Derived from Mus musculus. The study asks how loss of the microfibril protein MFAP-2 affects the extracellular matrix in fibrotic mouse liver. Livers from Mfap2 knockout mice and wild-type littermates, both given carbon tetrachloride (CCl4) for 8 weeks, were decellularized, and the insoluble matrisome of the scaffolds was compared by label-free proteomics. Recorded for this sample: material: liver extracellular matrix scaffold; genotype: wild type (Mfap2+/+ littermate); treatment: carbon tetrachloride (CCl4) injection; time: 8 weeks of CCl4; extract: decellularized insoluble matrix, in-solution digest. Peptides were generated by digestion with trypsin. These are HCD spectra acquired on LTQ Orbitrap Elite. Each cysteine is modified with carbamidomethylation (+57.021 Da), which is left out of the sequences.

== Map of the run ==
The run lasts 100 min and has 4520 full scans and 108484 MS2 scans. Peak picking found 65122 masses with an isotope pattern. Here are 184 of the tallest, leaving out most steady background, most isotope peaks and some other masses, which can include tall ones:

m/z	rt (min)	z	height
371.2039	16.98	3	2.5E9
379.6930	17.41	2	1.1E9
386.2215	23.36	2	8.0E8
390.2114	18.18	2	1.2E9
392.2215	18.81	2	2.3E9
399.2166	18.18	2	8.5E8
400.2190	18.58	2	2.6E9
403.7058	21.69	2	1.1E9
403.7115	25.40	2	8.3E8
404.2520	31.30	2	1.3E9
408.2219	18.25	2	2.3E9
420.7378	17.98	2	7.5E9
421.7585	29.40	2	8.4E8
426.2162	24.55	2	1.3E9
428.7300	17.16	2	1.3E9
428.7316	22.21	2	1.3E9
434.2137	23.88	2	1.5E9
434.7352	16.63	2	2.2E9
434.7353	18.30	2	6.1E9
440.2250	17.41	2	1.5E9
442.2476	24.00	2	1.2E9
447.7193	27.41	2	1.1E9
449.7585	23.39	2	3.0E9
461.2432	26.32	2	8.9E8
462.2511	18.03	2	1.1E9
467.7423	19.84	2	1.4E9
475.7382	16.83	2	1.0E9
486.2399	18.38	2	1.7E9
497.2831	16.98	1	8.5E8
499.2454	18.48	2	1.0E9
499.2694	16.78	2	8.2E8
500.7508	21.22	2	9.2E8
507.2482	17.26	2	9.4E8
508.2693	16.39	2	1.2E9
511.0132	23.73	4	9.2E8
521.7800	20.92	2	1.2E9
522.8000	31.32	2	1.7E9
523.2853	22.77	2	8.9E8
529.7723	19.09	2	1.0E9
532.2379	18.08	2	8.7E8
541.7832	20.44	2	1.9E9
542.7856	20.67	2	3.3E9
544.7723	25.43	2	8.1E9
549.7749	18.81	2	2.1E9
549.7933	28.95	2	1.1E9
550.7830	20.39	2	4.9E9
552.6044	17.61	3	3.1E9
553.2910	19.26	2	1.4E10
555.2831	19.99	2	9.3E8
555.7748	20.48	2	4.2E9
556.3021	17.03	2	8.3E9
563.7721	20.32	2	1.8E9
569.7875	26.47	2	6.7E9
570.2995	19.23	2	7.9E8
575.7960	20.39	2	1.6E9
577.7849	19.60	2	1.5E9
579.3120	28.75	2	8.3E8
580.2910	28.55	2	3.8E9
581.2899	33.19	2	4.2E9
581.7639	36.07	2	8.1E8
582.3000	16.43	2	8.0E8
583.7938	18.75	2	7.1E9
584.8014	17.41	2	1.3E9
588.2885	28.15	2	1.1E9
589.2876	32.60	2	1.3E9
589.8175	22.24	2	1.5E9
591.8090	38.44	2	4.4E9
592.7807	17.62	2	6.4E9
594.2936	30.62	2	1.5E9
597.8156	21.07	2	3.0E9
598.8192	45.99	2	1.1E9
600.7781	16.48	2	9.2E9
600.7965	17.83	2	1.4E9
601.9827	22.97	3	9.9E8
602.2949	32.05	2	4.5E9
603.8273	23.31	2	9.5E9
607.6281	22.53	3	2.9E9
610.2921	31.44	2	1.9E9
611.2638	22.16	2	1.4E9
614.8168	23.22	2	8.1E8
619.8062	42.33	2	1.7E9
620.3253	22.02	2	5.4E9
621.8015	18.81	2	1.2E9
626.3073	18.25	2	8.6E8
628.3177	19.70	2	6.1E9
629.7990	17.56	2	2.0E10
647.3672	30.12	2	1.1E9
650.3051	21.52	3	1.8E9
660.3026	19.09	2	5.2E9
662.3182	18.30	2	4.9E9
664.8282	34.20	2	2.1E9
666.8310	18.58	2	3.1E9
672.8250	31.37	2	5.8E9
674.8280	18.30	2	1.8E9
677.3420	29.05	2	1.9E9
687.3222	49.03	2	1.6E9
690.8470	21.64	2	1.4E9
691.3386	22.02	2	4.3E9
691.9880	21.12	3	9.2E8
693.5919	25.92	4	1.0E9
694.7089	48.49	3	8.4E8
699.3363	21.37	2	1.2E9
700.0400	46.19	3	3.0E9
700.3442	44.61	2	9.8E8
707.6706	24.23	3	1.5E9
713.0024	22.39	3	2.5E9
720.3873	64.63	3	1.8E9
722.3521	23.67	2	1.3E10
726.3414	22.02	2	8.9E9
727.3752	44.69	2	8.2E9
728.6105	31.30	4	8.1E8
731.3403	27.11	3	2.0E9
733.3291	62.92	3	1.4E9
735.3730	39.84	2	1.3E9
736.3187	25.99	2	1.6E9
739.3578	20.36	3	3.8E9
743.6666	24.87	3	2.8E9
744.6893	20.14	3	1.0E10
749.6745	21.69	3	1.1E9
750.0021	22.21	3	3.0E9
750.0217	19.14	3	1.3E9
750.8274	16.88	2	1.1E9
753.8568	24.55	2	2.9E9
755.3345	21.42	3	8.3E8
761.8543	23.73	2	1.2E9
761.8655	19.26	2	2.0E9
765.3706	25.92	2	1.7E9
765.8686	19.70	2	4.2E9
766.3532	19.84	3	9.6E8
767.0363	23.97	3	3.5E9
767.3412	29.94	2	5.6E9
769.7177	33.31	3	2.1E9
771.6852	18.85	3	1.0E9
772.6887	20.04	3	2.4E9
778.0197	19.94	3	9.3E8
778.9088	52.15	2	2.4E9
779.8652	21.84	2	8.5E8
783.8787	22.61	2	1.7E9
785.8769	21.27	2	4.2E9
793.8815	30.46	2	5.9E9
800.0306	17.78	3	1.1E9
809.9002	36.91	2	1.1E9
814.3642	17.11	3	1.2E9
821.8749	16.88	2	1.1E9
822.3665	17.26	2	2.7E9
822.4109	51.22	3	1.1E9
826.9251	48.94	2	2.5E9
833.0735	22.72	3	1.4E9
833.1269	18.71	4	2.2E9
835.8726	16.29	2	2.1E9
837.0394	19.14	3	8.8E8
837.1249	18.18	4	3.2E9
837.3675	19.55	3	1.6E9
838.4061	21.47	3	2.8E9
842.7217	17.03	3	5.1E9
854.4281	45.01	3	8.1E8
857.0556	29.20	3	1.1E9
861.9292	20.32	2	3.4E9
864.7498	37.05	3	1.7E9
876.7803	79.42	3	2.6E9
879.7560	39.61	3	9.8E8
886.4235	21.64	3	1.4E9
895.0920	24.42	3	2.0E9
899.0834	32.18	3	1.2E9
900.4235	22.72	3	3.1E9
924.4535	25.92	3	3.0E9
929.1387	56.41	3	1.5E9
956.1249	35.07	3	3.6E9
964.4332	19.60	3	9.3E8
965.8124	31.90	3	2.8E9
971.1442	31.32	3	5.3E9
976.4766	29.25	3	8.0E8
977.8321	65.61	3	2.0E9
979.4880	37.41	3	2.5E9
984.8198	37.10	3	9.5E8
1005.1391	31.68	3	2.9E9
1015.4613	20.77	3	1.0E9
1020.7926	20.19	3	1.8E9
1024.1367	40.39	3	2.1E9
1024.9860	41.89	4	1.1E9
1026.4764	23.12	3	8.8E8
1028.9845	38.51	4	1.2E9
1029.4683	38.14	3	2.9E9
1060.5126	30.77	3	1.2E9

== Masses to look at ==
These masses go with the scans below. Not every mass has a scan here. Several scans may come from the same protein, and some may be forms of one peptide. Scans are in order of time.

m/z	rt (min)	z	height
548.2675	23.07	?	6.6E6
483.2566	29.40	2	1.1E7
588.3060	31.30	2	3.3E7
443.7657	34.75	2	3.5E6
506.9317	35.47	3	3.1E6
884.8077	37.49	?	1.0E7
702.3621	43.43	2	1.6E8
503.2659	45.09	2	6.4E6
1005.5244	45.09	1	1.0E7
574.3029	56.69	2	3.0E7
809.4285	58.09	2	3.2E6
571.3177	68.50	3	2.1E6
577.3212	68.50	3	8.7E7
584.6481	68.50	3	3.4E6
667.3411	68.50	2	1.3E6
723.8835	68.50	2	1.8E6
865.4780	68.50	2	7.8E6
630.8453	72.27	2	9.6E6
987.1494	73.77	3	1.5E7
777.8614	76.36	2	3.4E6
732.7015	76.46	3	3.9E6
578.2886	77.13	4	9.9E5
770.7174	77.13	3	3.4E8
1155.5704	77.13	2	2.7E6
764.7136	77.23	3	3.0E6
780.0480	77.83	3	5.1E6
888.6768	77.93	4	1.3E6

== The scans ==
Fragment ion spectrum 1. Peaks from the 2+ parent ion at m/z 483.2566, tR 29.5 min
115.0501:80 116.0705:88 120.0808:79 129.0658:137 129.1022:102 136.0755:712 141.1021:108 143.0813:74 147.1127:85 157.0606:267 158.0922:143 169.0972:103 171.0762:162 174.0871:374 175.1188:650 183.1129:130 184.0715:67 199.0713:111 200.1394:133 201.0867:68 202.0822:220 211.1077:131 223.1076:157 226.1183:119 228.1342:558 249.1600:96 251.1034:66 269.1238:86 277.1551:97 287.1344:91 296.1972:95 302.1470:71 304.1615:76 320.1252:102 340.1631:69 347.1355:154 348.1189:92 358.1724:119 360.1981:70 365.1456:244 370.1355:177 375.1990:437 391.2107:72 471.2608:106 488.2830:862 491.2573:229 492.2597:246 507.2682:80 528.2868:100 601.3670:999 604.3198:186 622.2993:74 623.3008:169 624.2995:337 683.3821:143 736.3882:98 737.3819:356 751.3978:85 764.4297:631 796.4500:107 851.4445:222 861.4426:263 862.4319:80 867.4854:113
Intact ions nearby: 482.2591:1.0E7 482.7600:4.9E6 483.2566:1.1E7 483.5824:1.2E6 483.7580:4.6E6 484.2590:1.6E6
Interpreted peaks: 175.1188 -> y1 | 304.1615 -> y2 | 375.1990 -> y3 | 488.2830 -> y4 | 601.3670 -> y5 | 764.4297 -> y6 | 202.0822 -> b2 | 365.1456 -> b3 | 158.0922 -> y1-17 | 287.1344 -> y2-17 | 358.1724 -> y3-17 | 471.2608 -> y4-17 | 184.0715 -> b2-18 | 347.1355 -> b3-18 | 348.1189 -> b3-17 | 174.0871 -> a2 | 201.0867 -> int. AE | 223.1076 -> int. SY-28 | 249.1600 -> int. YL-28 | 251.1034 -> int. SY | 277.1551 -> int. YL | 136.0755 -> immonium Y
Putative peptide: NSYLLAER, 0.99

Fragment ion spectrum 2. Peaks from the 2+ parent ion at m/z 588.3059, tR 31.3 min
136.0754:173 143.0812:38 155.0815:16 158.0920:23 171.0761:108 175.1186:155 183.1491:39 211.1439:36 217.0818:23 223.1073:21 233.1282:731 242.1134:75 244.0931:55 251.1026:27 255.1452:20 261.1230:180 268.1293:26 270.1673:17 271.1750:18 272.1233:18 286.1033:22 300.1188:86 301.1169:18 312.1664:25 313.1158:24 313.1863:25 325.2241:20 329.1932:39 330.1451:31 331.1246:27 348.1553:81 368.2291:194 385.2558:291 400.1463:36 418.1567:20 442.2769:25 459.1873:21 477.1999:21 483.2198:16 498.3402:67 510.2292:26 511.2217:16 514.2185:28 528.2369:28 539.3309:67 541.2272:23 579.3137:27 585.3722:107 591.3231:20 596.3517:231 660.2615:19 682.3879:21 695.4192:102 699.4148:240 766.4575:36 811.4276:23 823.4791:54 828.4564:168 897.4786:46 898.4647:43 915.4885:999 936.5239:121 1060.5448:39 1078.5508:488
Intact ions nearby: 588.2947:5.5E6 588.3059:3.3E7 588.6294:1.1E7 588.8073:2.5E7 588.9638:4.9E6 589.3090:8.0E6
Interpreted peaks: 175.1186 -> y1 | 385.2558 -> y3 | 498.3402 -> y4 | 585.3722 -> y5 | 699.4148 -> y6 | 828.4564 -> y7 | 915.4885 -> y8 | 1078.5508 -> y9 | 261.1230 -> b2 | 348.1553 -> b3 | 477.1999 -> b4 | 158.0920 -> y1-17 | 271.1750 -> y2-17 | 368.2291 -> y3-17 | 682.3879 -> y6-17 | 811.4276 -> y7-17 | 897.4786 -> y8-18 | 898.4647 -> y8-17 | 1060.5448 -> y9-18 | 330.1451 -> b3-18 | 459.1873 -> b4-18 | 660.2615 -> b6-18 | 233.1282 -> a2 | 183.1491 -> int. IP-28 | 211.1439 -> int. IP | 217.0818 -> int. SE | 223.1073 -> int. YS-28 | 244.0931 -> int. EN | 251.1026 -> int. YS | 313.1158 -> int. SEN-18 | 331.1246 -> int. SEN | 418.1567 -> int. SENS | 136.0754 -> immonium Y
Putative peptide: PYSENSIPLR, 0.99

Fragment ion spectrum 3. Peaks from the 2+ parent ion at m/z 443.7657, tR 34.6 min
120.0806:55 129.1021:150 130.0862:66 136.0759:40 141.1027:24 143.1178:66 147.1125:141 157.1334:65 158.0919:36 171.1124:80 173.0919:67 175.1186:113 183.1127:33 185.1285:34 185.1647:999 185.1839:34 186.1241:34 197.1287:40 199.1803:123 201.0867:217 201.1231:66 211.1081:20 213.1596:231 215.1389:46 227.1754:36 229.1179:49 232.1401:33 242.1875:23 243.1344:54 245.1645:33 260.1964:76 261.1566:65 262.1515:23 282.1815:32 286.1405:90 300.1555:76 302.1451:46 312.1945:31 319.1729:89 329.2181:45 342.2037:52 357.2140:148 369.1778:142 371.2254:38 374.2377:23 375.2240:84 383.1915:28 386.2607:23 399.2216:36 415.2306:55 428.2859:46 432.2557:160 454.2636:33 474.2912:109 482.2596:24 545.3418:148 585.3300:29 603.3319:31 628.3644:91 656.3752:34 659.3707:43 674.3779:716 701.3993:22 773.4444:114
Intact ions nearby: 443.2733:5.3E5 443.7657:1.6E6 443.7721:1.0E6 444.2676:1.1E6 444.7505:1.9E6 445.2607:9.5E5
Interpreted peaks: 147.1125 -> y1 | 260.1964 -> y2 | 375.2240 -> y3 | 474.2912 -> y4 | 603.3319 -> y5 | 674.3779 -> y6 | 773.4444 -> y7 | 213.1596 -> b2 | 129.1021 -> y1-18 | 130.0862 -> y1-17 | 242.1875 -> y2-18 | 357.2140 -> y3-18 | 185.1647 -> a2 | 143.1178 -> int. VA-28 | 171.1124 -> int. VA | 173.0919 -> int. AE-28 | 201.0867 -> int. AE | 201.1231 -> int. EV-28 | 211.1081 -> int. EV-18 | 229.1179 -> int. EV | 300.1555 -> int. VAE | 399.2216 -> int. VAEV
Putative peptide: LVAEVS(fo)LK, 0.90

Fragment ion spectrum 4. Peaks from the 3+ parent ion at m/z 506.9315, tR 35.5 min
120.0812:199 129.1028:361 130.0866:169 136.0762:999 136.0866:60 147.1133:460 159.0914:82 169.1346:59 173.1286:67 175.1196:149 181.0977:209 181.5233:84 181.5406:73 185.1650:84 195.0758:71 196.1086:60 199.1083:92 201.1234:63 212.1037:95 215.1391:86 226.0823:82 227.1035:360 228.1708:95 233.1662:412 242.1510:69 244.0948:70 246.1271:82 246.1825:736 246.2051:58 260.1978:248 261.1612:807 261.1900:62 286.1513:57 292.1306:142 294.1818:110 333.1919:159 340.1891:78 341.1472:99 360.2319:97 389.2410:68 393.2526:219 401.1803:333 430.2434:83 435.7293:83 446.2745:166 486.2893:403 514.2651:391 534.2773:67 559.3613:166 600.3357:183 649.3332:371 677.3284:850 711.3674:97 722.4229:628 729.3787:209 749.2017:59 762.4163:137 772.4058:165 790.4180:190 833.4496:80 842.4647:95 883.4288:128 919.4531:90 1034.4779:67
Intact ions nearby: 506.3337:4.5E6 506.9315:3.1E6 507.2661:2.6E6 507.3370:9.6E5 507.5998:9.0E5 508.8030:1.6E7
Interpreted peaks: 147.1133 -> y1 | 260.1978 -> y2 | 389.2410 -> y3 | 486.2893 -> y4 | 600.3357 -> y5 | 729.3787 -> y6 | 842.4647 -> y7 | 286.1513 -> b2 | 401.1803 -> b3 | 514.2651 -> b4 | 677.3284 -> b5 | 790.4180 -> b6 | 919.4531 -> b7 | 129.1028 -> y1-18 | 130.0866 -> y1-17 | 711.3674 -> y6-18 | 772.4058 -> b6-18 | 649.3332 -> a5 | 762.4163 -> a6 | 340.1891 -> int. PEI | 341.1472 -> int. ENP | 136.0762 -> immonium Y
Putative peptide: ERDLYLENPEIK, 0.99

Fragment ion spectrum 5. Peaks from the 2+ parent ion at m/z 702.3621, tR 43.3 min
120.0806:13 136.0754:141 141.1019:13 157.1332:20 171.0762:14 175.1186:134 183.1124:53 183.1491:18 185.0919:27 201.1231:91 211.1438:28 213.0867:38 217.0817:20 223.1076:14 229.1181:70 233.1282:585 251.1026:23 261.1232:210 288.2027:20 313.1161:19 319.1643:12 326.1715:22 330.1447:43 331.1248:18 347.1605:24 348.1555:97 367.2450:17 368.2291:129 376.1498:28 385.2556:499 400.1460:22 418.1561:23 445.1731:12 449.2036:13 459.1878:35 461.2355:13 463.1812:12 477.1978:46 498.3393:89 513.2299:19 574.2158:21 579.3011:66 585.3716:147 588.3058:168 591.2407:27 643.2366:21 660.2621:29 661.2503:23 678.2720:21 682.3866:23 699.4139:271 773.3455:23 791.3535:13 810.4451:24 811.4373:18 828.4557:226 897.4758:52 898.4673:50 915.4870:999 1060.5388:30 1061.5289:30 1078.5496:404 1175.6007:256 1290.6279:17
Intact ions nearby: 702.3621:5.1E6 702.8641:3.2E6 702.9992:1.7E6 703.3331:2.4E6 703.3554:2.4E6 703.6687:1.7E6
Compared with scan 2, this peptide measures about 228.11 Da heavier. Shared peaks include scan 2's y1, y3, y4, y5, y6, y7, y8 and y9.
Interpreted peaks: 175.1186 -> y1 | 288.2027 -> y2 | 385.2556 -> y3 | 498.3393 -> y4 | 585.3716 -> y5 | 699.4139 -> y6 | 828.4557 -> y7 | 915.4870 -> y8 | 1078.5496 -> y9 | 1175.6007 -> y10 | 588.3058 -> y10^2 | 1290.6279 -> y11 | 229.1181 -> b2 | 326.1715 -> b3 | 367.2450 -> y3-18 | 368.2291 -> y3-17 | 682.3866 -> y6-17 | 810.4451 -> y7-18 | 811.4373 -> y7-17 | 897.4758 -> y8-18 | 898.4673 -> y8-17 | 1060.5388 -> y9-18 | 1061.5289 -> y9-17 | 579.3011 -> y10-18^2 | 201.1231 -> a2 | 183.1491 -> int. IP-28 | 185.0919 -> int. DP-28 | 211.1438 -> int. IP | 213.0867 -> int. DP | 217.0817 -> int. SE | 223.1076 -> int. YS-28 | 233.1282 -> int. PY-28 | 251.1026 -> int. YS | 261.1232 -> int. PY | 313.1161 -> int. SEN-18 | 330.1447 -> int. PYS-18 | 331.1248 -> int. SEN | 348.1555 -> int. PYS | 376.1498 -> int. DPY | 418.1561 -> int. SENS | 463.1812 -> int. DPYS | 477.1978 -> int. PYSE | 591.2407 -> int. PYSEN | 678.2720 -> int. PYSENS | 136.0754 -> immonium Y
Putative peptide: LDPYSENSIPLR, 0.99

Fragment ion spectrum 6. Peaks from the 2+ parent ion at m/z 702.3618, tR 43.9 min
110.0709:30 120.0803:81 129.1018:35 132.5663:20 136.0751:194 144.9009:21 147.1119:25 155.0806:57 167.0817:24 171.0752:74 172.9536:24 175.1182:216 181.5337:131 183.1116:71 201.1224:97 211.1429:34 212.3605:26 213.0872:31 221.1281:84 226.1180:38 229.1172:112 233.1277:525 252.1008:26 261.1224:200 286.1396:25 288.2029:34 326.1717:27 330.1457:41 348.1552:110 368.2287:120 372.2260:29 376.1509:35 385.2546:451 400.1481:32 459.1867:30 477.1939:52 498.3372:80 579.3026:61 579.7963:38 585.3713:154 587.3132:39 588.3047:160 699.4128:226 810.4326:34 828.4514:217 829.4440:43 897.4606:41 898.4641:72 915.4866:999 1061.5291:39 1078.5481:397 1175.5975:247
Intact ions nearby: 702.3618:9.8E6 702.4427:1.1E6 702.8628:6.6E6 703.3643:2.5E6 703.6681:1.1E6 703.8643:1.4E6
The same precursor as scan 5. The peaks in common include that scan's y4, y5, y6, y7, y8, y9, y10 and y10^2.
Interpreted peaks: 175.1182 -> y1 | 288.2029 -> y2 | 385.2546 -> y3 | 498.3372 -> y4 | 585.3713 -> y5 | 699.4128 -> y6 | 828.4514 -> y7 | 915.4866 -> y8 | 1078.5481 -> y9 | 1175.5975 -> y10 | 588.3047 -> y10^2 | 229.1172 -> b2 | 326.1717 -> b3 | 368.2287 -> y3-17 | 898.4641 -> y8-17 | 1061.5291 -> y9-17 | 579.3026 -> y10-18^2 | 579.7963 -> y10-17^2 | 201.1224 -> a2 | 211.1429 -> int. IP | 213.0872 -> int. DP | 233.1277 -> int. PY-28 | 261.1224 -> int. PY | 330.1457 -> int. PYS-18 | 348.1552 -> int. PYS | 376.1509 -> int. DPY | 477.1939 -> int. PYSE | 136.0751 -> immonium Y
Putative peptide: LDPYSENSIPLR, 0.99

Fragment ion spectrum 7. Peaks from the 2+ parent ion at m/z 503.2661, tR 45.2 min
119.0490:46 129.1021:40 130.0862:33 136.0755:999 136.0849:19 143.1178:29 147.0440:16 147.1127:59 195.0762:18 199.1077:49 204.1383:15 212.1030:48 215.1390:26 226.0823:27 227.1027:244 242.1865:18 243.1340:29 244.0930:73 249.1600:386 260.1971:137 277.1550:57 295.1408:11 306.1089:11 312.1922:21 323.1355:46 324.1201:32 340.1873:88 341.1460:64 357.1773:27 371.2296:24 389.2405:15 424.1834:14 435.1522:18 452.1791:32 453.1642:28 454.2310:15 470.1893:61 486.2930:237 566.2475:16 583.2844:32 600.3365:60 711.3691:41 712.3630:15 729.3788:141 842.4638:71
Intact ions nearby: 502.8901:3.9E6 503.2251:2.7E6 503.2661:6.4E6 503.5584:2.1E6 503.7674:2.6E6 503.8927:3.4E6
Compared with scan 4, this peptide measures about 513.26 Da lighter. The peaks in common include scan 4's y1, y2, y3, y4, y5, y6 and y7. Moved by the same mass: that scan's b6 to 277.1550 (b2 here).
Interpreted peaks: 147.1127 -> y1 | 260.1971 -> y2 | 389.2405 -> y3 | 486.2930 -> y4 | 600.3365 -> y5 | 729.3788 -> y6 | 842.4638 -> y7 | 277.1550 -> b2 | 129.1021 -> y1-18 | 130.0862 -> y1-17 | 242.1865 -> y2-18 | 371.2296 -> y3-18 | 711.3691 -> y6-18 | 249.1600 -> a2 | 199.1077 -> int. PE-28 | 212.1030 -> int. NP | 215.1390 -> int. LE-28 | 226.0823 -> int. EN-18 | 227.1027 -> int. PE | 243.1340 -> int. LE | 244.0930 -> int. EN | 323.1355 -> int. ENP-18 | 340.1873 -> int. PEI | 341.1460 -> int. ENP | 357.1773 -> int. LEN | 454.2310 -> int. LENP | 470.1893 -> int. ENPE | 136.0755 -> immonium Y
Putative peptide: YLENPEIK, 0.99

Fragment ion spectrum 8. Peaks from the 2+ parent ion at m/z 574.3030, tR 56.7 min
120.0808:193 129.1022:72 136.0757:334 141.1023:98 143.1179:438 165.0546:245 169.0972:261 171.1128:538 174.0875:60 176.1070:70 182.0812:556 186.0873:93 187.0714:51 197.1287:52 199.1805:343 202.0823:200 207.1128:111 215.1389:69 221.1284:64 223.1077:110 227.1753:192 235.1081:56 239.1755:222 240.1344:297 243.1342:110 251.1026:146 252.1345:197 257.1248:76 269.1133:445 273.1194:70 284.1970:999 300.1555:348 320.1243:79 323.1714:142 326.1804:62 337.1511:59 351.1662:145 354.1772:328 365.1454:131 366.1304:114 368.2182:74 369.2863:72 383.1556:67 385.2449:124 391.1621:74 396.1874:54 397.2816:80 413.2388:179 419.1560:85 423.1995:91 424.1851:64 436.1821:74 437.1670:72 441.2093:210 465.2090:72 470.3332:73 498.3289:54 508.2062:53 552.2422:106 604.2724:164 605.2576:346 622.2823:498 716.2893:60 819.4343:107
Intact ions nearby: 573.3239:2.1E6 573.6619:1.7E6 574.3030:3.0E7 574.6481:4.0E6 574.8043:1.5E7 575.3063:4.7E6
Interpreted peaks: 182.0812 -> y1 | 269.1133 -> y2 | 383.1556 -> y3 | 622.2823 -> y6 | 171.1128 -> b2 | 284.1970 -> b3 | 397.2816 -> b4 | 251.1026 -> y2-18 | 365.1454 -> y3-18 | 366.1304 -> y3-17 | 436.1821 -> y4-18 | 437.1670 -> y4-17 | 508.2062 -> y5-17 | 604.2724 -> y6-18 | 605.2576 -> y6-17 | 143.1179 -> a2 | 369.2863 -> a4 | 141.1023 -> int. PA-28 | 169.0972 -> int. PA | 174.0875 -> int. NS-28 | 186.0873 -> int. AN | 199.1805 -> int. LL-28 | 202.0823 -> int. NS | 215.1389 -> int. IE-28 | 227.1753 -> int. LL | 240.1344 -> int. PAA | 243.1342 -> int. IE | 257.1248 -> int. AAN | 273.1194 -> int. ANS | 354.1772 -> int. PAAN | 441.2093 -> int. PAANS | 136.0757 -> immonium Y
Putative peptide: GLLIEPAANSY, 0.99

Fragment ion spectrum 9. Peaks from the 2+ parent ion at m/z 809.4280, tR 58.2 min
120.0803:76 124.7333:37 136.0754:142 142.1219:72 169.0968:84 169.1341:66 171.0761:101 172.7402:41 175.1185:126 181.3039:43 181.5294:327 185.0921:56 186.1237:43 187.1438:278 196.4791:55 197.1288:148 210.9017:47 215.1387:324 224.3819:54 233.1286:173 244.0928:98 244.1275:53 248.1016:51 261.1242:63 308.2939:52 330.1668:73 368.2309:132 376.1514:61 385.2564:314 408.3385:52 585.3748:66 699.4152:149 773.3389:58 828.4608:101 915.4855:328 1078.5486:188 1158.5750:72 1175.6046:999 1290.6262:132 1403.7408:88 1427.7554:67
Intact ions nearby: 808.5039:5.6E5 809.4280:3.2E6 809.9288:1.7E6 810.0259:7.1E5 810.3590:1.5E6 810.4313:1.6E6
Against scan 5, the neutral mass is about 214.13 Da heavier. Recurring here: scan 5's y3, y5, y6, y7, y8, y9, y10 and y11.
Interpreted peaks: 175.1185 -> y1 | 385.2564 -> y3 | 585.3748 -> y5 | 699.4152 -> y6 | 828.4608 -> y7 | 915.4855 -> y8 | 1078.5486 -> y9 | 1175.6046 -> y10 | 1290.6262 -> y11 | 1403.7408 -> y12 | 215.1387 -> b2 | 368.2309 -> y3-17 | 1158.5750 -> y10-17 | 197.1288 -> b2-18 | 187.1438 -> a2 | 233.1286 -> int. PY-28 | 244.0928 -> int. EN | 261.1242 -> int. PY | 330.1668 -> int. TLD | 376.1514 -> int. DPY | 136.0754 -> immonium Y
Putative peptide: LTLDPYSENSIPLR, 0.99

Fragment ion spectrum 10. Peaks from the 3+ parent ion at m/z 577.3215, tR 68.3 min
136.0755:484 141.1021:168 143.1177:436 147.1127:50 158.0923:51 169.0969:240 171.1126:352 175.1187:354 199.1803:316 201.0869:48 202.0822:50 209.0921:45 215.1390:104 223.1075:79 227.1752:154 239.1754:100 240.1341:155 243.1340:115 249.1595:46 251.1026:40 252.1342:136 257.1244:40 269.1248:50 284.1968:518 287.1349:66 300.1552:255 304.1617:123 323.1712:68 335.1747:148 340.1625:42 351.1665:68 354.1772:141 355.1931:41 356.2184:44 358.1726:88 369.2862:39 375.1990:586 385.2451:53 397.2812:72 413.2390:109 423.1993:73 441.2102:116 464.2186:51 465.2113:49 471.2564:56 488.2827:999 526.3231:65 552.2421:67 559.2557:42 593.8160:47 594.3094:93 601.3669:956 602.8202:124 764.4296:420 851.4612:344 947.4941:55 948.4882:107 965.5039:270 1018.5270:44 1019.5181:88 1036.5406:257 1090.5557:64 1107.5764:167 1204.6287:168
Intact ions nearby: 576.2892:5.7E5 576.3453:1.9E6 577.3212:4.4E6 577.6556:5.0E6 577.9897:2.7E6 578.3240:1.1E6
Compared with scan 8, this peptide measures about 582.35 Da heavier. Shared peaks include that scan's b2, b3 and b4. Moved by the same mass: scan 8's y1 to 764.4296 (y6 here), y2 to 851.4612 (y7 here), y3 to 965.5039 (y8 here), y6 to 1204.6287 (y11 here).
Interpreted peaks: 175.1187 -> y1 | 304.1617 -> y2 | 375.1990 -> y3 | 488.2827 -> y4 | 601.3669 -> y5 | 764.4296 -> y6 | 851.4612 -> y7 | 965.5039 -> y8 | 1036.5406 -> y9 | 1107.5764 -> y10 | 1204.6287 -> y11 | 602.8202 -> y11^2 | 171.1126 -> b2 | 284.1968 -> b3 | 397.2812 -> b4 | 526.3231 -> b5 | 158.0923 -> y1-17 | 287.1349 -> y2-17 | 358.1726 -> y3-17 | 471.2564 -> y4-17 | 947.4941 -> y8-18 | 1018.5270 -> y9-18 | 1019.5181 -> y9-17 | 1090.5557 -> y10-17 | 593.8160 -> y11-18^2 | 594.3094 -> y11-17^2 | 143.1177 -> a2 | 369.2862 -> a4 | 141.1021 -> int. PA-28 | 169.0969 -> int. PA | 199.1803 -> int. LL-28 | 201.0869 -> int. AE | 202.0822 -> int. NS | 215.1390 -> int. IE-28 | 223.1075 -> int. SY-28 | 227.1752 -> int. LL | 240.1341 -> int. PAA | 243.1340 -> int. IE | 251.1026 -> int. SY | 257.1244 -> int. AAN | 354.1772 -> int. PAAN | 356.2184 -> int. LIE | 441.2102 -> int. PAANS | 136.0755 -> immonium Y
Putative peptide: GLLIEPAANSYLLAER, 0.99

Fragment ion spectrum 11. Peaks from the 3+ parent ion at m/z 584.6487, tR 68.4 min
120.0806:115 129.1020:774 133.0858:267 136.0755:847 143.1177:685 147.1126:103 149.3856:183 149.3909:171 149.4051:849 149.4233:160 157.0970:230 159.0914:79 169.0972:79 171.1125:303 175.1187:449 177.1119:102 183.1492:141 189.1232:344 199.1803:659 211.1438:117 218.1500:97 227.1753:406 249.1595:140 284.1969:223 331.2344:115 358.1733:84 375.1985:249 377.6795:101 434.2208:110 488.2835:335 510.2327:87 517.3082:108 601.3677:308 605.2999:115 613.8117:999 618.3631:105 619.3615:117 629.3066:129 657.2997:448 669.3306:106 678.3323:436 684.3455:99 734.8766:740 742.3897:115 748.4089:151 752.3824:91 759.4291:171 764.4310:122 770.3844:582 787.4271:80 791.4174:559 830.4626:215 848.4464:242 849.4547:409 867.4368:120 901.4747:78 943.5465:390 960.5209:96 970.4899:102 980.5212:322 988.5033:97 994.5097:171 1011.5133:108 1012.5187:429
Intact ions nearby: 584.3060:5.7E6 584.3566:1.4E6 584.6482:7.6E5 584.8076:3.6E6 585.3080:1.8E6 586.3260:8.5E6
Relative to scan 10, this peptide measures about 21.98 Da heavier. The peaks in common include scan 10's b2, b3, y1, y3, y4, y5 and y6.
Interpreted peaks: 175.1187 -> y1 | 375.1985 -> y3 | 488.2835 -> y4 | 601.3677 -> y5 | 764.4310 -> y6 | 678.3323 -> y12^2 | 734.8766 -> y13^2 | 791.4174 -> y14^2 | 171.1125 -> b2 | 284.1969 -> b3 | 787.4271 -> b8 | 901.4747 -> b9 | 988.5033 -> b10 | 358.1733 -> y3-17 | 669.3306 -> y12-18^2 | 970.4899 -> b10-18 | 143.1177 -> a2 | 136.0755 -> immonium Y
Putative peptide: GLLIEPAANSYLLAER with a sodium ion in place of a proton (+21.982 Da); the site is not settled, 0.90

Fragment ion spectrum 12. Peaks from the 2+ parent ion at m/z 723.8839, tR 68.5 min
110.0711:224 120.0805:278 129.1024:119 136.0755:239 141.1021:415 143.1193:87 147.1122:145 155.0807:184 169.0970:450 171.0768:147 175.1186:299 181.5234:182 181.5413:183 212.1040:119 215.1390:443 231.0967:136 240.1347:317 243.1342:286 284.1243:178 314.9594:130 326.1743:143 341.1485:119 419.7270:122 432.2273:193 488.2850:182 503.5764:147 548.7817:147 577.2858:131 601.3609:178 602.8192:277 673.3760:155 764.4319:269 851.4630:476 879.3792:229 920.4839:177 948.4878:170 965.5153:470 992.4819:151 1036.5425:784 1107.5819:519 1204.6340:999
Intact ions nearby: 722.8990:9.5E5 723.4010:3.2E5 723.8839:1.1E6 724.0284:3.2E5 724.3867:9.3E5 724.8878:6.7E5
Against scan 10, this peptide measures about 283.19 Da lighter. The two peak together, so the shorter may have broken off the longer in the ion source. Recurring here: scan 10's y4, y6, y7, y8, y9, y10, y11 and y11^2. Moved by the same mass: scan 10's b5 to 243.1342 (b2 here).
Interpreted peaks: 175.1186 -> y1 | 488.2850 -> y4 | 764.4319 -> y6 | 851.4630 -> y7 | 965.5153 -> y8 | 1036.5425 -> y9 | 1107.5819 -> y10 | 1204.6340 -> y11 | 602.8192 -> y11^2 | 243.1342 -> b2 | 948.4878 -> y8-17 | 215.1390 -> a2 | 141.1021 -> int. PA-28 | 169.0970 -> int. PA | 240.1347 -> int. PAA | 136.0755 -> immonium Y
Putative peptide: IEPAANSYLLAER, 0.99

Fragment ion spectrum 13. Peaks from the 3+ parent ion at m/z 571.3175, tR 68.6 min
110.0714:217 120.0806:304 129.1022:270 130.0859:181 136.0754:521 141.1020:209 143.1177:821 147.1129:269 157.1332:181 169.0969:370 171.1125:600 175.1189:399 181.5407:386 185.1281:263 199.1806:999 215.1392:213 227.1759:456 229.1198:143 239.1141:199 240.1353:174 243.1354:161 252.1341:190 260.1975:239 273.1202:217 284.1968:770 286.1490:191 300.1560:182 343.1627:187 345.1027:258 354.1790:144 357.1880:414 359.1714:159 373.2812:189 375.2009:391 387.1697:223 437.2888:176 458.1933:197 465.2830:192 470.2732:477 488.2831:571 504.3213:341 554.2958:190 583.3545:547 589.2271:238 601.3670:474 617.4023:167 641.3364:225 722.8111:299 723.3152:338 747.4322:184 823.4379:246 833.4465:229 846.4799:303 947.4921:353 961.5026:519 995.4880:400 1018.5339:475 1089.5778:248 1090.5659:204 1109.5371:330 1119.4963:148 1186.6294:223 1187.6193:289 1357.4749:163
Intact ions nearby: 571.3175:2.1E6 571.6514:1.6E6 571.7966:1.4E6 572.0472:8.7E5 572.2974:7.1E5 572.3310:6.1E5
Interpreted peaks: -
Putative peptide: not identified

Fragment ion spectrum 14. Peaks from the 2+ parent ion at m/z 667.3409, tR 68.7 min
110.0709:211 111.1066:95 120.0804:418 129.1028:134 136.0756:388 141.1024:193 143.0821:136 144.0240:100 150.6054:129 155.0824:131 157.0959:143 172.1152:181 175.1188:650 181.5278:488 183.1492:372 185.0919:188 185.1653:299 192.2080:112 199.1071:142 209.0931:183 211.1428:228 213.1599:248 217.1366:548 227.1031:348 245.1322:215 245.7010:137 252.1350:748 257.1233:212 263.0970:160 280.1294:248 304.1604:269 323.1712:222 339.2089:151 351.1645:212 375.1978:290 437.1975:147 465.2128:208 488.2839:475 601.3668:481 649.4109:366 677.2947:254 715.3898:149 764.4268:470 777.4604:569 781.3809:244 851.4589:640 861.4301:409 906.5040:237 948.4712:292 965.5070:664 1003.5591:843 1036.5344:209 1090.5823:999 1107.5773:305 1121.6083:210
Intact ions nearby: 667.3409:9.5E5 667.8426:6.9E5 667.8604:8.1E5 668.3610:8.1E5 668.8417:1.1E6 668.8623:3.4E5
Relative to scan 12, the neutral mass is about 113.09 Da lighter. The two peak together, so the shorter may have broken off the longer in the ion source. Recurring here: that scan's y1, y4, y6, y7, y8, y9 and y10.
Interpreted peaks: 175.1188 -> y1 | 304.1604 -> y2 | 375.1978 -> y3 | 488.2839 -> y4 | 601.3668 -> y5 | 764.4268 -> y6 | 851.4589 -> y7 | 965.5070 -> y8 | 1036.5344 -> y9 | 1107.5773 -> y10 | 227.1031 -> b2 | 948.4712 -> y8-17 | 209.0931 -> b2-18 | 280.1294 -> b3-18 | 351.1645 -> b4-18 | 465.2128 -> b5-18 | 199.1071 -> a2 | 257.1233 -> int. AAN | 136.0756 -> immonium Y
Putative peptide: EPAANSYLLAER, 0.99

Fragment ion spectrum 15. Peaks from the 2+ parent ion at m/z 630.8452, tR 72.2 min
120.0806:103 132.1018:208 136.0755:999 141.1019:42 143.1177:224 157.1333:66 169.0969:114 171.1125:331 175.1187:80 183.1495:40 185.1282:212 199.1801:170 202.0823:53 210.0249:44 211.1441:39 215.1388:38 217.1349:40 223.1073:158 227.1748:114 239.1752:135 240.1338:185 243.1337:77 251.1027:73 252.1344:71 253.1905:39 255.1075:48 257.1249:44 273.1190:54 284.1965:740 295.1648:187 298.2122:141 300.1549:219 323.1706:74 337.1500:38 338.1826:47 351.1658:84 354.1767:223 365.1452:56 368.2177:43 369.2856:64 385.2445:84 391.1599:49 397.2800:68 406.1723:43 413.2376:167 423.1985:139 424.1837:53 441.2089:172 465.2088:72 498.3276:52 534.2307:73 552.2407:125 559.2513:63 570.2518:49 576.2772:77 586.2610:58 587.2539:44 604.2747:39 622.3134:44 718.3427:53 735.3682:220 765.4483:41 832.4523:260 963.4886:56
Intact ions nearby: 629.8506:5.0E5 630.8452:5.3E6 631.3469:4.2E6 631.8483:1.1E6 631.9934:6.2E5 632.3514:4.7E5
Relative to scan 8, the neutral mass is about 113.08 Da heavier. The peaks in common include that scan's b2, b3 and b4. Moved by the same mass: scan 8's y1 to 295.1648 (y2 here), y6 to 735.3682 (y7 here).
Interpreted peaks: 132.1018 -> y1 | 295.1648 -> y2 | 735.3682 -> y7 | 171.1125 -> b2 | 284.1965 -> b3 | 397.2800 -> b4 | 765.4483 -> b8 | 718.3427 -> y7-17 | 143.1177 -> a2 | 369.2856 -> a4 | 240.1338 -> int. PAA | 255.1075 -> int. ANS-18 | 257.1249 -> int. AAN | 273.1190 -> int. ANS | 354.1767 -> int. PAAN | 365.1452 -> int. NSY | 441.2089 -> int. PAANS | 604.2747 -> int. PAANSY | 136.0755 -> immonium Y
Putative peptide: GLLIEPAANSYL, 0.99

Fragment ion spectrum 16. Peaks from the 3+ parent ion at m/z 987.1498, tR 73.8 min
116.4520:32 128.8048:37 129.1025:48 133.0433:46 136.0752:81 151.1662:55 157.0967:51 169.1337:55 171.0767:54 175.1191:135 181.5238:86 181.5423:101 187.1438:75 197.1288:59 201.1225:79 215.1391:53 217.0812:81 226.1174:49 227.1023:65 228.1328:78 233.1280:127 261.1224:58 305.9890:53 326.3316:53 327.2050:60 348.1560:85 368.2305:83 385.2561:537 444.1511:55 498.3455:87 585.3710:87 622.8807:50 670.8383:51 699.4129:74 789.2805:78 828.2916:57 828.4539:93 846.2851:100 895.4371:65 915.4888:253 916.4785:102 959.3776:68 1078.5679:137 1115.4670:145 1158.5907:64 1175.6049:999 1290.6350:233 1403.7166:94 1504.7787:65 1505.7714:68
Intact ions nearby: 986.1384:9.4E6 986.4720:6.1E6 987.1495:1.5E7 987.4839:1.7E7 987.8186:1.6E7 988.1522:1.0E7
Against scan 9, the neutral mass is about 1341.59 Da heavier. The peaks in common include scan 9's y3, y5, y6, y7, y8, y10, y11 and y12.
Interpreted peaks: 175.1191 -> y1 | 385.2561 -> y3 | 498.3455 -> y4 | 585.3710 -> y5 | 699.4129 -> y6 | 828.4539 -> y7 | 915.4888 -> y8 | 1175.6049 -> y10 | 1290.6350 -> y11 | 1403.7166 -> y12 | 1504.7787 -> y13 | 157.0967 -> b2 | 327.2050 -> b4 | 1115.4670 -> b11 | 368.2305 -> y3-17 | 1158.5907 -> y10-17 | 129.1025 -> a2 | 187.1438 -> int. LT-28 | 197.1288 -> int. LT-18 | 201.1225 -> int. SI | 215.1391 -> int. LT | 217.0812 -> int. SE | 227.1023 -> int. PE | 228.1328 -> int. IN | 233.1280 -> int. PY-28 | 261.1224 -> int. PY | 348.1560 -> int. PYS | 133.0433 -> immonium C(cam) | 136.0752 -> immonium Y | 1505.7714 -> y13 13C
Putative peptide: GVLGPECGTEDINLTLDPYSENSIPLR, 0.99

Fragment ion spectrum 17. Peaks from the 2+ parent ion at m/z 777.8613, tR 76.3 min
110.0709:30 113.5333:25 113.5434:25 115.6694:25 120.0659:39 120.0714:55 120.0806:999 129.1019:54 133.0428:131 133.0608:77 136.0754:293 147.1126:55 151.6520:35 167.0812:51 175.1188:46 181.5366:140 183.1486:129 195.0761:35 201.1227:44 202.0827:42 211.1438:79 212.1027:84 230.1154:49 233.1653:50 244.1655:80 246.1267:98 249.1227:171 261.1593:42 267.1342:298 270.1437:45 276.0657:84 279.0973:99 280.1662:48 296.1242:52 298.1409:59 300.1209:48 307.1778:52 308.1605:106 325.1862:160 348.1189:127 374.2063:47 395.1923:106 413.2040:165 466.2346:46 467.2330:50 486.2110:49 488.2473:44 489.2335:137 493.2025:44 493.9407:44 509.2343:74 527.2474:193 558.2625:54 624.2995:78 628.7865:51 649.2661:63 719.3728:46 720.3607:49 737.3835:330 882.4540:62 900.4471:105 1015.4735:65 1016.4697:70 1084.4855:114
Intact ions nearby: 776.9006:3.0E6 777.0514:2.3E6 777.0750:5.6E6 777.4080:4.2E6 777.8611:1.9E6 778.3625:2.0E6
Interpreted peaks: 120.0659 -> y1 | 267.1342 -> y2 | 212.1027 -> b2 | 325.1862 -> b3 | 527.2474 -> b5 | 624.2995 -> b6 | 737.3835 -> b7 | 900.4471 -> b8 | 1015.4735 -> b9 | 249.1227 -> y2-18 | 195.0761 -> b2-17 | 307.1778 -> b3-18 | 308.1605 -> b3-17 | 395.1923 -> b4-17 | 509.2343 -> b5-18 | 719.3728 -> b7-18 | 720.3607 -> b7-17 | 183.1486 -> int. PL-28 | 201.1227 -> int. LS | 211.1438 -> int. PL | 233.1653 -> int. IF-28 | 261.1593 -> int. IF | 276.0657 -> int. DC | 279.0973 -> int. YD | 300.1209 -> int. SDP | 374.2063 -> int. PLY | 413.2040 -> int. PLSD | 489.2335 -> int. DPLY | 649.2661 -> int. PLYDC | 120.0806 -> immonium F | 133.0428 -> immonium C(cam) | 136.0754 -> immonium Y | 1016.4697 -> b9 13C
Putative peptide: NPLSDPLYDCIFT, 0.99

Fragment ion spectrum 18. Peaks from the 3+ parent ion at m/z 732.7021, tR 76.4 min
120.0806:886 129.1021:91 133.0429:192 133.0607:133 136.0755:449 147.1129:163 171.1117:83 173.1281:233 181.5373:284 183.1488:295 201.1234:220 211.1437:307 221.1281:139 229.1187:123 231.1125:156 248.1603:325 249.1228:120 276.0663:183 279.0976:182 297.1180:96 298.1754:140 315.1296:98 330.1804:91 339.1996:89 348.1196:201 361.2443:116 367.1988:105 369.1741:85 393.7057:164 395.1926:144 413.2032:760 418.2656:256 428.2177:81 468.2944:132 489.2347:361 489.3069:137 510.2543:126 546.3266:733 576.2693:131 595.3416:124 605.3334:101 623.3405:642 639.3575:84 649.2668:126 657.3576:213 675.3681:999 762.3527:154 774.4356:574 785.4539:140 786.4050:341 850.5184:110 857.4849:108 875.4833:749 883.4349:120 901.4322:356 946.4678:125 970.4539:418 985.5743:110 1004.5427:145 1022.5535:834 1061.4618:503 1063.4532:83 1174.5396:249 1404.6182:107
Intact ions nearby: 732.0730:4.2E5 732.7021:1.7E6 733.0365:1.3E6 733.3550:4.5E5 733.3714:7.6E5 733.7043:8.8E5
Interpreted peaks: 147.1129 -> y1 | 248.1603 -> y2 | 361.2443 -> y3 | 418.2656 -> y4 | 489.3069 -> y5 | 546.3266 -> y6 | 675.3681 -> y7 | 774.4356 -> y8 | 875.4833 -> y9 | 1022.5535 -> y10 | 211.1437 -> b2 | 298.1754 -> b3 | 413.2032 -> b4 | 510.2543 -> b5 | 623.3405 -> b6 | 786.4050 -> b7 | 901.4322 -> b8 | 1061.4618 -> b9 | 1174.5396 -> b10 | 129.1021 -> y1-18 | 201.1234 -> y4-17^2 | 657.3576 -> y7-18 | 1004.5427 -> y10-18 | 395.1926 -> b4-18 | 605.3334 -> b6-18 | 183.1488 -> a2 | 595.3416 -> a6 | 171.1117 -> int. GL | 221.1281 -> int. FT-28 | 229.1187 -> int. VE | 231.1125 -> int. FT-18 | 249.1228 -> int. FT | 276.0663 -> int. DC | 279.0976 -> int. YD | 315.1296 -> int. EGAG | 489.2347 -> int. DPLY | 649.2668 -> int. PLYDC | 762.3527 -> int. PLYDCI | 120.0806 -> immonium F | 133.0429 -> immonium C(cam) | 136.0755 -> immonium Y
Putative peptide: PLSDPLYDCIFTVEGAGLTK, 0.99

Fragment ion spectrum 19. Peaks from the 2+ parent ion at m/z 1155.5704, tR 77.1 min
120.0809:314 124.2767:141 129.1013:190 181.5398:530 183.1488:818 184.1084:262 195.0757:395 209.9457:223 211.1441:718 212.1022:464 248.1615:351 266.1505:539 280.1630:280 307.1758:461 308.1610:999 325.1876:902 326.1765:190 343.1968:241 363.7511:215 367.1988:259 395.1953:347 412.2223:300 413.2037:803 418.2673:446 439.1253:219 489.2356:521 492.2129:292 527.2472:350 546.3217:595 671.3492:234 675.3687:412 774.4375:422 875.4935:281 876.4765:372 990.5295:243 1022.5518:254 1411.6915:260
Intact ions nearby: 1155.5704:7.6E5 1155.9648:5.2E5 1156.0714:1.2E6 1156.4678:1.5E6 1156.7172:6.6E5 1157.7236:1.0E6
Against scan 18, this peptide measures about 114.04 Da heavier. Recurring here: scan 18's y2, y4, y6, y7, y8, y9 and y10. Shifted by that mass: that scan's b2 to 325.1876 (b3 here), b3 to 412.2223 (b4 here), b4 to 527.2472 (b5 here).
Interpreted peaks: 248.1615 -> y2 | 418.2673 -> y4 | 546.3217 -> y6 | 675.3687 -> y7 | 774.4375 -> y8 | 875.4935 -> y9 | 1022.5518 -> y10 | 212.1022 -> b2 | 325.1876 -> b3 | 412.2223 -> b4 | 527.2472 -> b5 | 129.1013 -> y1-18 | 195.0757 -> b2-17 | 307.1758 -> b3-18 | 308.1610 -> b3-17 | 395.1953 -> b4-17 | 184.1084 -> a2 | 183.1488 -> int. PL-28 | 211.1441 -> int. PL | 343.1968 -> int. AGLT | 413.2037 -> int. PLSD | 489.2356 -> int. DPLY | 120.0809 -> immonium F
Putative peptide: NPLSDPLYDCIFTVEGAGLTK, 0.99

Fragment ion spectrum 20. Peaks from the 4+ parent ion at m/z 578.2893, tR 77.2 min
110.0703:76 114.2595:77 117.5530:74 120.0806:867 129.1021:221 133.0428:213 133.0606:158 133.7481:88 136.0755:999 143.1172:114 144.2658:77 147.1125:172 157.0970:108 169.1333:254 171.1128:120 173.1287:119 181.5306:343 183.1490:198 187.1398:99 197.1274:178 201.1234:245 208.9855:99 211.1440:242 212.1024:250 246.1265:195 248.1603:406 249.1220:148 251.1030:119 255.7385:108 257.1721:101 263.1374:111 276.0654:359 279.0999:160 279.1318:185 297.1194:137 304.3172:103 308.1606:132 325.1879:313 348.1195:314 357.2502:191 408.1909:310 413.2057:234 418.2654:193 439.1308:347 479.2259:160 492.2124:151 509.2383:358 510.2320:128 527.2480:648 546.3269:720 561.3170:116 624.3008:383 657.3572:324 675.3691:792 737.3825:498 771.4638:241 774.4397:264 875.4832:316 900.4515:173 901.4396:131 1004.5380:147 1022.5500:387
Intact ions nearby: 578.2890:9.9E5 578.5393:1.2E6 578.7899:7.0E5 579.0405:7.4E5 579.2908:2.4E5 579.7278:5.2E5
The same neutral mass as scan 19, at another charge and at about the same time. Shared peaks include scan 19's b5, y2, y4, y6, y7, y8, y9 and y10.
Interpreted peaks: 147.1125 -> y1 | 248.1603 -> y2 | 418.2654 -> y4 | 546.3269 -> y6 | 675.3691 -> y7 | 774.4397 -> y8 | 875.4832 -> y9 | 1022.5500 -> y10 | 212.1024 -> b2 | 325.1879 -> b3 | 527.2480 -> b5 | 624.3008 -> b6 | 737.3825 -> b7 | 900.4515 -> b8 | 129.1021 -> y1-18 | 201.1234 -> y4-17^2 | 657.3572 -> y7-18 | 1004.5380 -> y10-18 | 308.1606 -> b3-17 | 509.2383 -> b5-18 | 143.1172 -> int. GL-28 | 171.1128 -> int. GL | 183.1490 -> int. PL-28 | 211.1440 -> int. PL | 249.1220 -> int. FT | 251.1030 -> int. YD-28 | 276.0654 -> int. DC | 279.0999 -> int. YD | 413.2057 -> int. PLSD | 439.1308 -> int. YDC | 120.0806 -> immonium F | 133.0428 -> immonium C(cam) | 136.0755 -> immonium Y
Putative peptide: NPLSDPLYDCIFTVEGAGLTK, 0.98

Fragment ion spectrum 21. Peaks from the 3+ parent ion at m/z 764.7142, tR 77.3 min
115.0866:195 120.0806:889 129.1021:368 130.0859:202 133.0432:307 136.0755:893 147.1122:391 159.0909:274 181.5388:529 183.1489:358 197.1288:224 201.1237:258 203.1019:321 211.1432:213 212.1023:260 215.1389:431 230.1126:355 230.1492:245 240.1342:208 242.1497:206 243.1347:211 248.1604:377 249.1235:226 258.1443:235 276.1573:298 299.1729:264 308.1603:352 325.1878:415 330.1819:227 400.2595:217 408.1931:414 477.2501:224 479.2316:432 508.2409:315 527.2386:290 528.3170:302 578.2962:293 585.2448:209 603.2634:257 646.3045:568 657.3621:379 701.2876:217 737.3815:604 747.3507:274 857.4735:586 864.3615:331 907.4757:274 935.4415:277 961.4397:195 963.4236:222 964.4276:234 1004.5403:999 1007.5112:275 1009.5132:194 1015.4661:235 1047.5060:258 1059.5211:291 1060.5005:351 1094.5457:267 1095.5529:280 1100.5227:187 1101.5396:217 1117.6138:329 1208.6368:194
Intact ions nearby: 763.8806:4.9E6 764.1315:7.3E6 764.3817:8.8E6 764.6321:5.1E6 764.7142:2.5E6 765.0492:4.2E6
Compared with scan 19, the neutral mass is about 18.01 Da lighter. Shared peaks include that scan's b2, b3 and b5. Shifted by that mass: that scan's y2 to 230.1492, y4 to 400.2595, y6 to 528.3170, y7 to 657.3621, y9 to 857.4735.
Interpreted peaks: 147.1122 -> y1 | 230.1492 -> y2 | 400.2595 -> y4 | 528.3170 -> y6 | 657.3621 -> y7 | 857.4735 -> y9 | 1004.5403 -> y10 | 1117.6138 -> y11 | 212.1023 -> b2 | 325.1878 -> b3 | 527.2386 -> b5 | 737.3815 -> b7 | 1015.4661 -> b9 | 129.1021 -> y1-18 | 130.0859 -> y1-17 | 308.1603 -> b3-17 | 242.1497 -> int. AGL | 299.1729 -> int. GAGL | 120.0806 -> immonium F | 133.0432 -> immonium C(cam) | 136.0755 -> immonium Y
Putative peptide: NPLSDPLYDCIFTVEGAGLT(-h2o)K, 0.65

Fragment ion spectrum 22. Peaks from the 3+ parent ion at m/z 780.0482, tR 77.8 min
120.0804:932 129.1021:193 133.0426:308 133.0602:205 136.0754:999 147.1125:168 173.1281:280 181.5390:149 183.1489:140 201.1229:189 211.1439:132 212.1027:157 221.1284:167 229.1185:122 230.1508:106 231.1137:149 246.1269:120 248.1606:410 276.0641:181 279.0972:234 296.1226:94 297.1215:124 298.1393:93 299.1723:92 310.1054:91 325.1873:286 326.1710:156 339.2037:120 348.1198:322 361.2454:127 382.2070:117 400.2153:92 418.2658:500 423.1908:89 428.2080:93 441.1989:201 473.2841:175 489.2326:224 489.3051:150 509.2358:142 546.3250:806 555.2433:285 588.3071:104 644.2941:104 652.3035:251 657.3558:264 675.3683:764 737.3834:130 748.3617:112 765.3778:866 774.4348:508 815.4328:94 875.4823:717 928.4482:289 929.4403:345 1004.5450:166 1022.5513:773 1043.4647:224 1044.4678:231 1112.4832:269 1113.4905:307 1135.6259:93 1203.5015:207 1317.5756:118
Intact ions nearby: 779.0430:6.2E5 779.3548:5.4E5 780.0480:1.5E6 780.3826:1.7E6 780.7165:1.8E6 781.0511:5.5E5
Relative to scan 20, the neutral mass is about 27.99 Da heavier. The peaks in common include that scan's y1, y2, y4, y6, y7, y8, y9 and y10. Shifted by that mass: scan 20's b5 to 555.2433, b7 to 765.3778, b8 to 928.4482.
Interpreted peaks: 147.1125 -> y1 | 248.1606 -> y2 | 361.2454 -> y3 | 418.2658 -> y4 | 489.3051 -> y5 | 546.3250 -> y6 | 675.3683 -> y7 | 774.4348 -> y8 | 875.4823 -> y9 | 1022.5513 -> y10 | 1135.6259 -> y11 | 212.1027 -> b2 | 325.1873 -> b3 | 555.2433 -> b5 | 765.3778 -> b7 | 928.4482 -> b8 | 1043.4647 -> b9 | 1203.5015 -> b10 | 129.1021 -> y1-18 | 230.1508 -> y2-18 | 201.1229 -> y4-17^2 | 657.3558 -> y7-18 | 1004.5450 -> y10-18 | 423.1908 -> b4-17 | 737.3834 -> a7 | 183.1489 -> int. PL-28 | 211.1439 -> int. PL | 229.1185 -> int. LS(fo) | 276.0641 -> int. DC | 279.0972 -> int. YD | 299.1723 -> int. GAGL | 326.1710 -> int. PLS(fo) | 441.1989 -> int. PLS(fo)D | 489.2326 -> int. DPLY | 120.0804 -> immonium F | 133.0426 -> immonium C(cam) | 136.0754 -> immonium Y | 1044.4678 -> b9 13C
Putative peptide: NPLS(fo)DPLYDCIFTVEGAGLTK, 0.85

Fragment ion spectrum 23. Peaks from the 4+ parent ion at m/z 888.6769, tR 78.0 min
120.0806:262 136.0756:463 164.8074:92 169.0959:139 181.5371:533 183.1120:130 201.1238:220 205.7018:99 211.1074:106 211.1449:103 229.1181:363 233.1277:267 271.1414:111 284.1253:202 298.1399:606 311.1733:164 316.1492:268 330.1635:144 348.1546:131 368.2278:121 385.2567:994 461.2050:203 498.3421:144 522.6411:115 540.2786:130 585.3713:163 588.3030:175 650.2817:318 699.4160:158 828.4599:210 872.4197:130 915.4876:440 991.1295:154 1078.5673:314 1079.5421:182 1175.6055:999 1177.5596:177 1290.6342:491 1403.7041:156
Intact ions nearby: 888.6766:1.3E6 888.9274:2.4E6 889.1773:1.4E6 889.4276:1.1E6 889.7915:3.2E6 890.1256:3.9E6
Interpreted peaks: 385.2567 -> y3 | 498.3421 -> y4 | 585.3713 -> y5 | 699.4160 -> y6 | 828.4599 -> y7 | 915.4876 -> y8 | 1078.5673 -> y9 | 1175.6055 -> y10 | 588.3030 -> y10^2 | 1290.6342 -> y11 | 1403.7041 -> y12 | 229.1181 -> b2 | 316.1492 -> b3 | 650.2817 -> b6 | 368.2278 -> y3-17 | 211.1074 -> b2-18 | 298.1399 -> b3-18 | 461.2050 -> b4-18 | 201.1238 -> a2 | 211.1449 -> int. IP | 271.1414 -> int. NGV | 284.1253 -> int. GPE | 330.1635 -> int. TLD | 348.1546 -> int. PYS | 136.0756 -> immonium Y
Putative peptide: (fo)-TVSYNGVLGPECGTEDINLTLDPYSENSIPLR, 0.35

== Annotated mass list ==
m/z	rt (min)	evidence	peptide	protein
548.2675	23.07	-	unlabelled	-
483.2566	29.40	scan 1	NSYLLAER	Tgm2
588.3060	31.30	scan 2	PYSENSIPLR	Tgm2
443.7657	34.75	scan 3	LVAEVS(fo)LK	Tgm2
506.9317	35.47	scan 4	ERDLYLENPEIK	Tgm2
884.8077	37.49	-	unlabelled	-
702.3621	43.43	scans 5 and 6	LDPYSENSIPLR	Tgm2
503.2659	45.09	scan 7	YLENPEIK	Tgm2
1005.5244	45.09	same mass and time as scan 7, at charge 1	YLENPEIK	Tgm2
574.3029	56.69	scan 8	GLLIEPAANSY	Tgm2
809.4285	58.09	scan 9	LTLDPYSENSIPLR	Tgm2
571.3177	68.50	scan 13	unlabelled	-
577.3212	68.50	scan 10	GLLIEPAANSYLLAER	Tgm2
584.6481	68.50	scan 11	GLLIEPAANSYLLAER with a sodium ion in place of a proton (+21.982 Da) (unlocalised)	Tgm2
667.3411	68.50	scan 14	EPAANSYLLAER	Tgm2
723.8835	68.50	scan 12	IEPAANSYLLAER	Tgm2
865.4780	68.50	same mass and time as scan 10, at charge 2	GLLIEPAANSYLLAER	Tgm2
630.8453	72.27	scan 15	GLLIEPAANSYL	Tgm2
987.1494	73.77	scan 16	GVLGPECGTEDINLTLDPYSENSIPLR	Tgm2
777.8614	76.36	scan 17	NPLSDPLYDCIFT	Tgm2
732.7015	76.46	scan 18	PLSDPLYDCIFTVEGAGLTK	Tgm2
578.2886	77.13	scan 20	NPLSDPLYDCIFTVEGAGLTK	Tgm2
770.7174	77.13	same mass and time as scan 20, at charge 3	NPLSDPLYDCIFTVEGAGLTK	Tgm2
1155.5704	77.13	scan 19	NPLSDPLYDCIFTVEGAGLTK	Tgm2
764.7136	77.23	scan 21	NPLSDPLYDCIFTVEGAGLT(-h2o)K (uncertain)	Tgm2, if the peptide is right
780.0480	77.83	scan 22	NPLS(fo)DPLYDCIFTVEGAGLTK	Tgm2
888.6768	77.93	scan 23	(fo)-TVSYNGVLGPECGTEDINLTLDPYSENSIPLR (only a guess)	Tgm2, if the peptide is right

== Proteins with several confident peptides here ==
- Scans 1, 2, 3, 4, 5, 6, 7, 8, 9, 10, 11, 12, 14, 15, 16, 17, 18, 19, 20 and 22: 16 peptides of Protein-glutamine gamma-glutamyltransferase 2 (Tgm2, P21981). These scans cover residues 518-544, 564-589 and 602-630 of its 686 residues. Scans 21 and 23 may belong here too.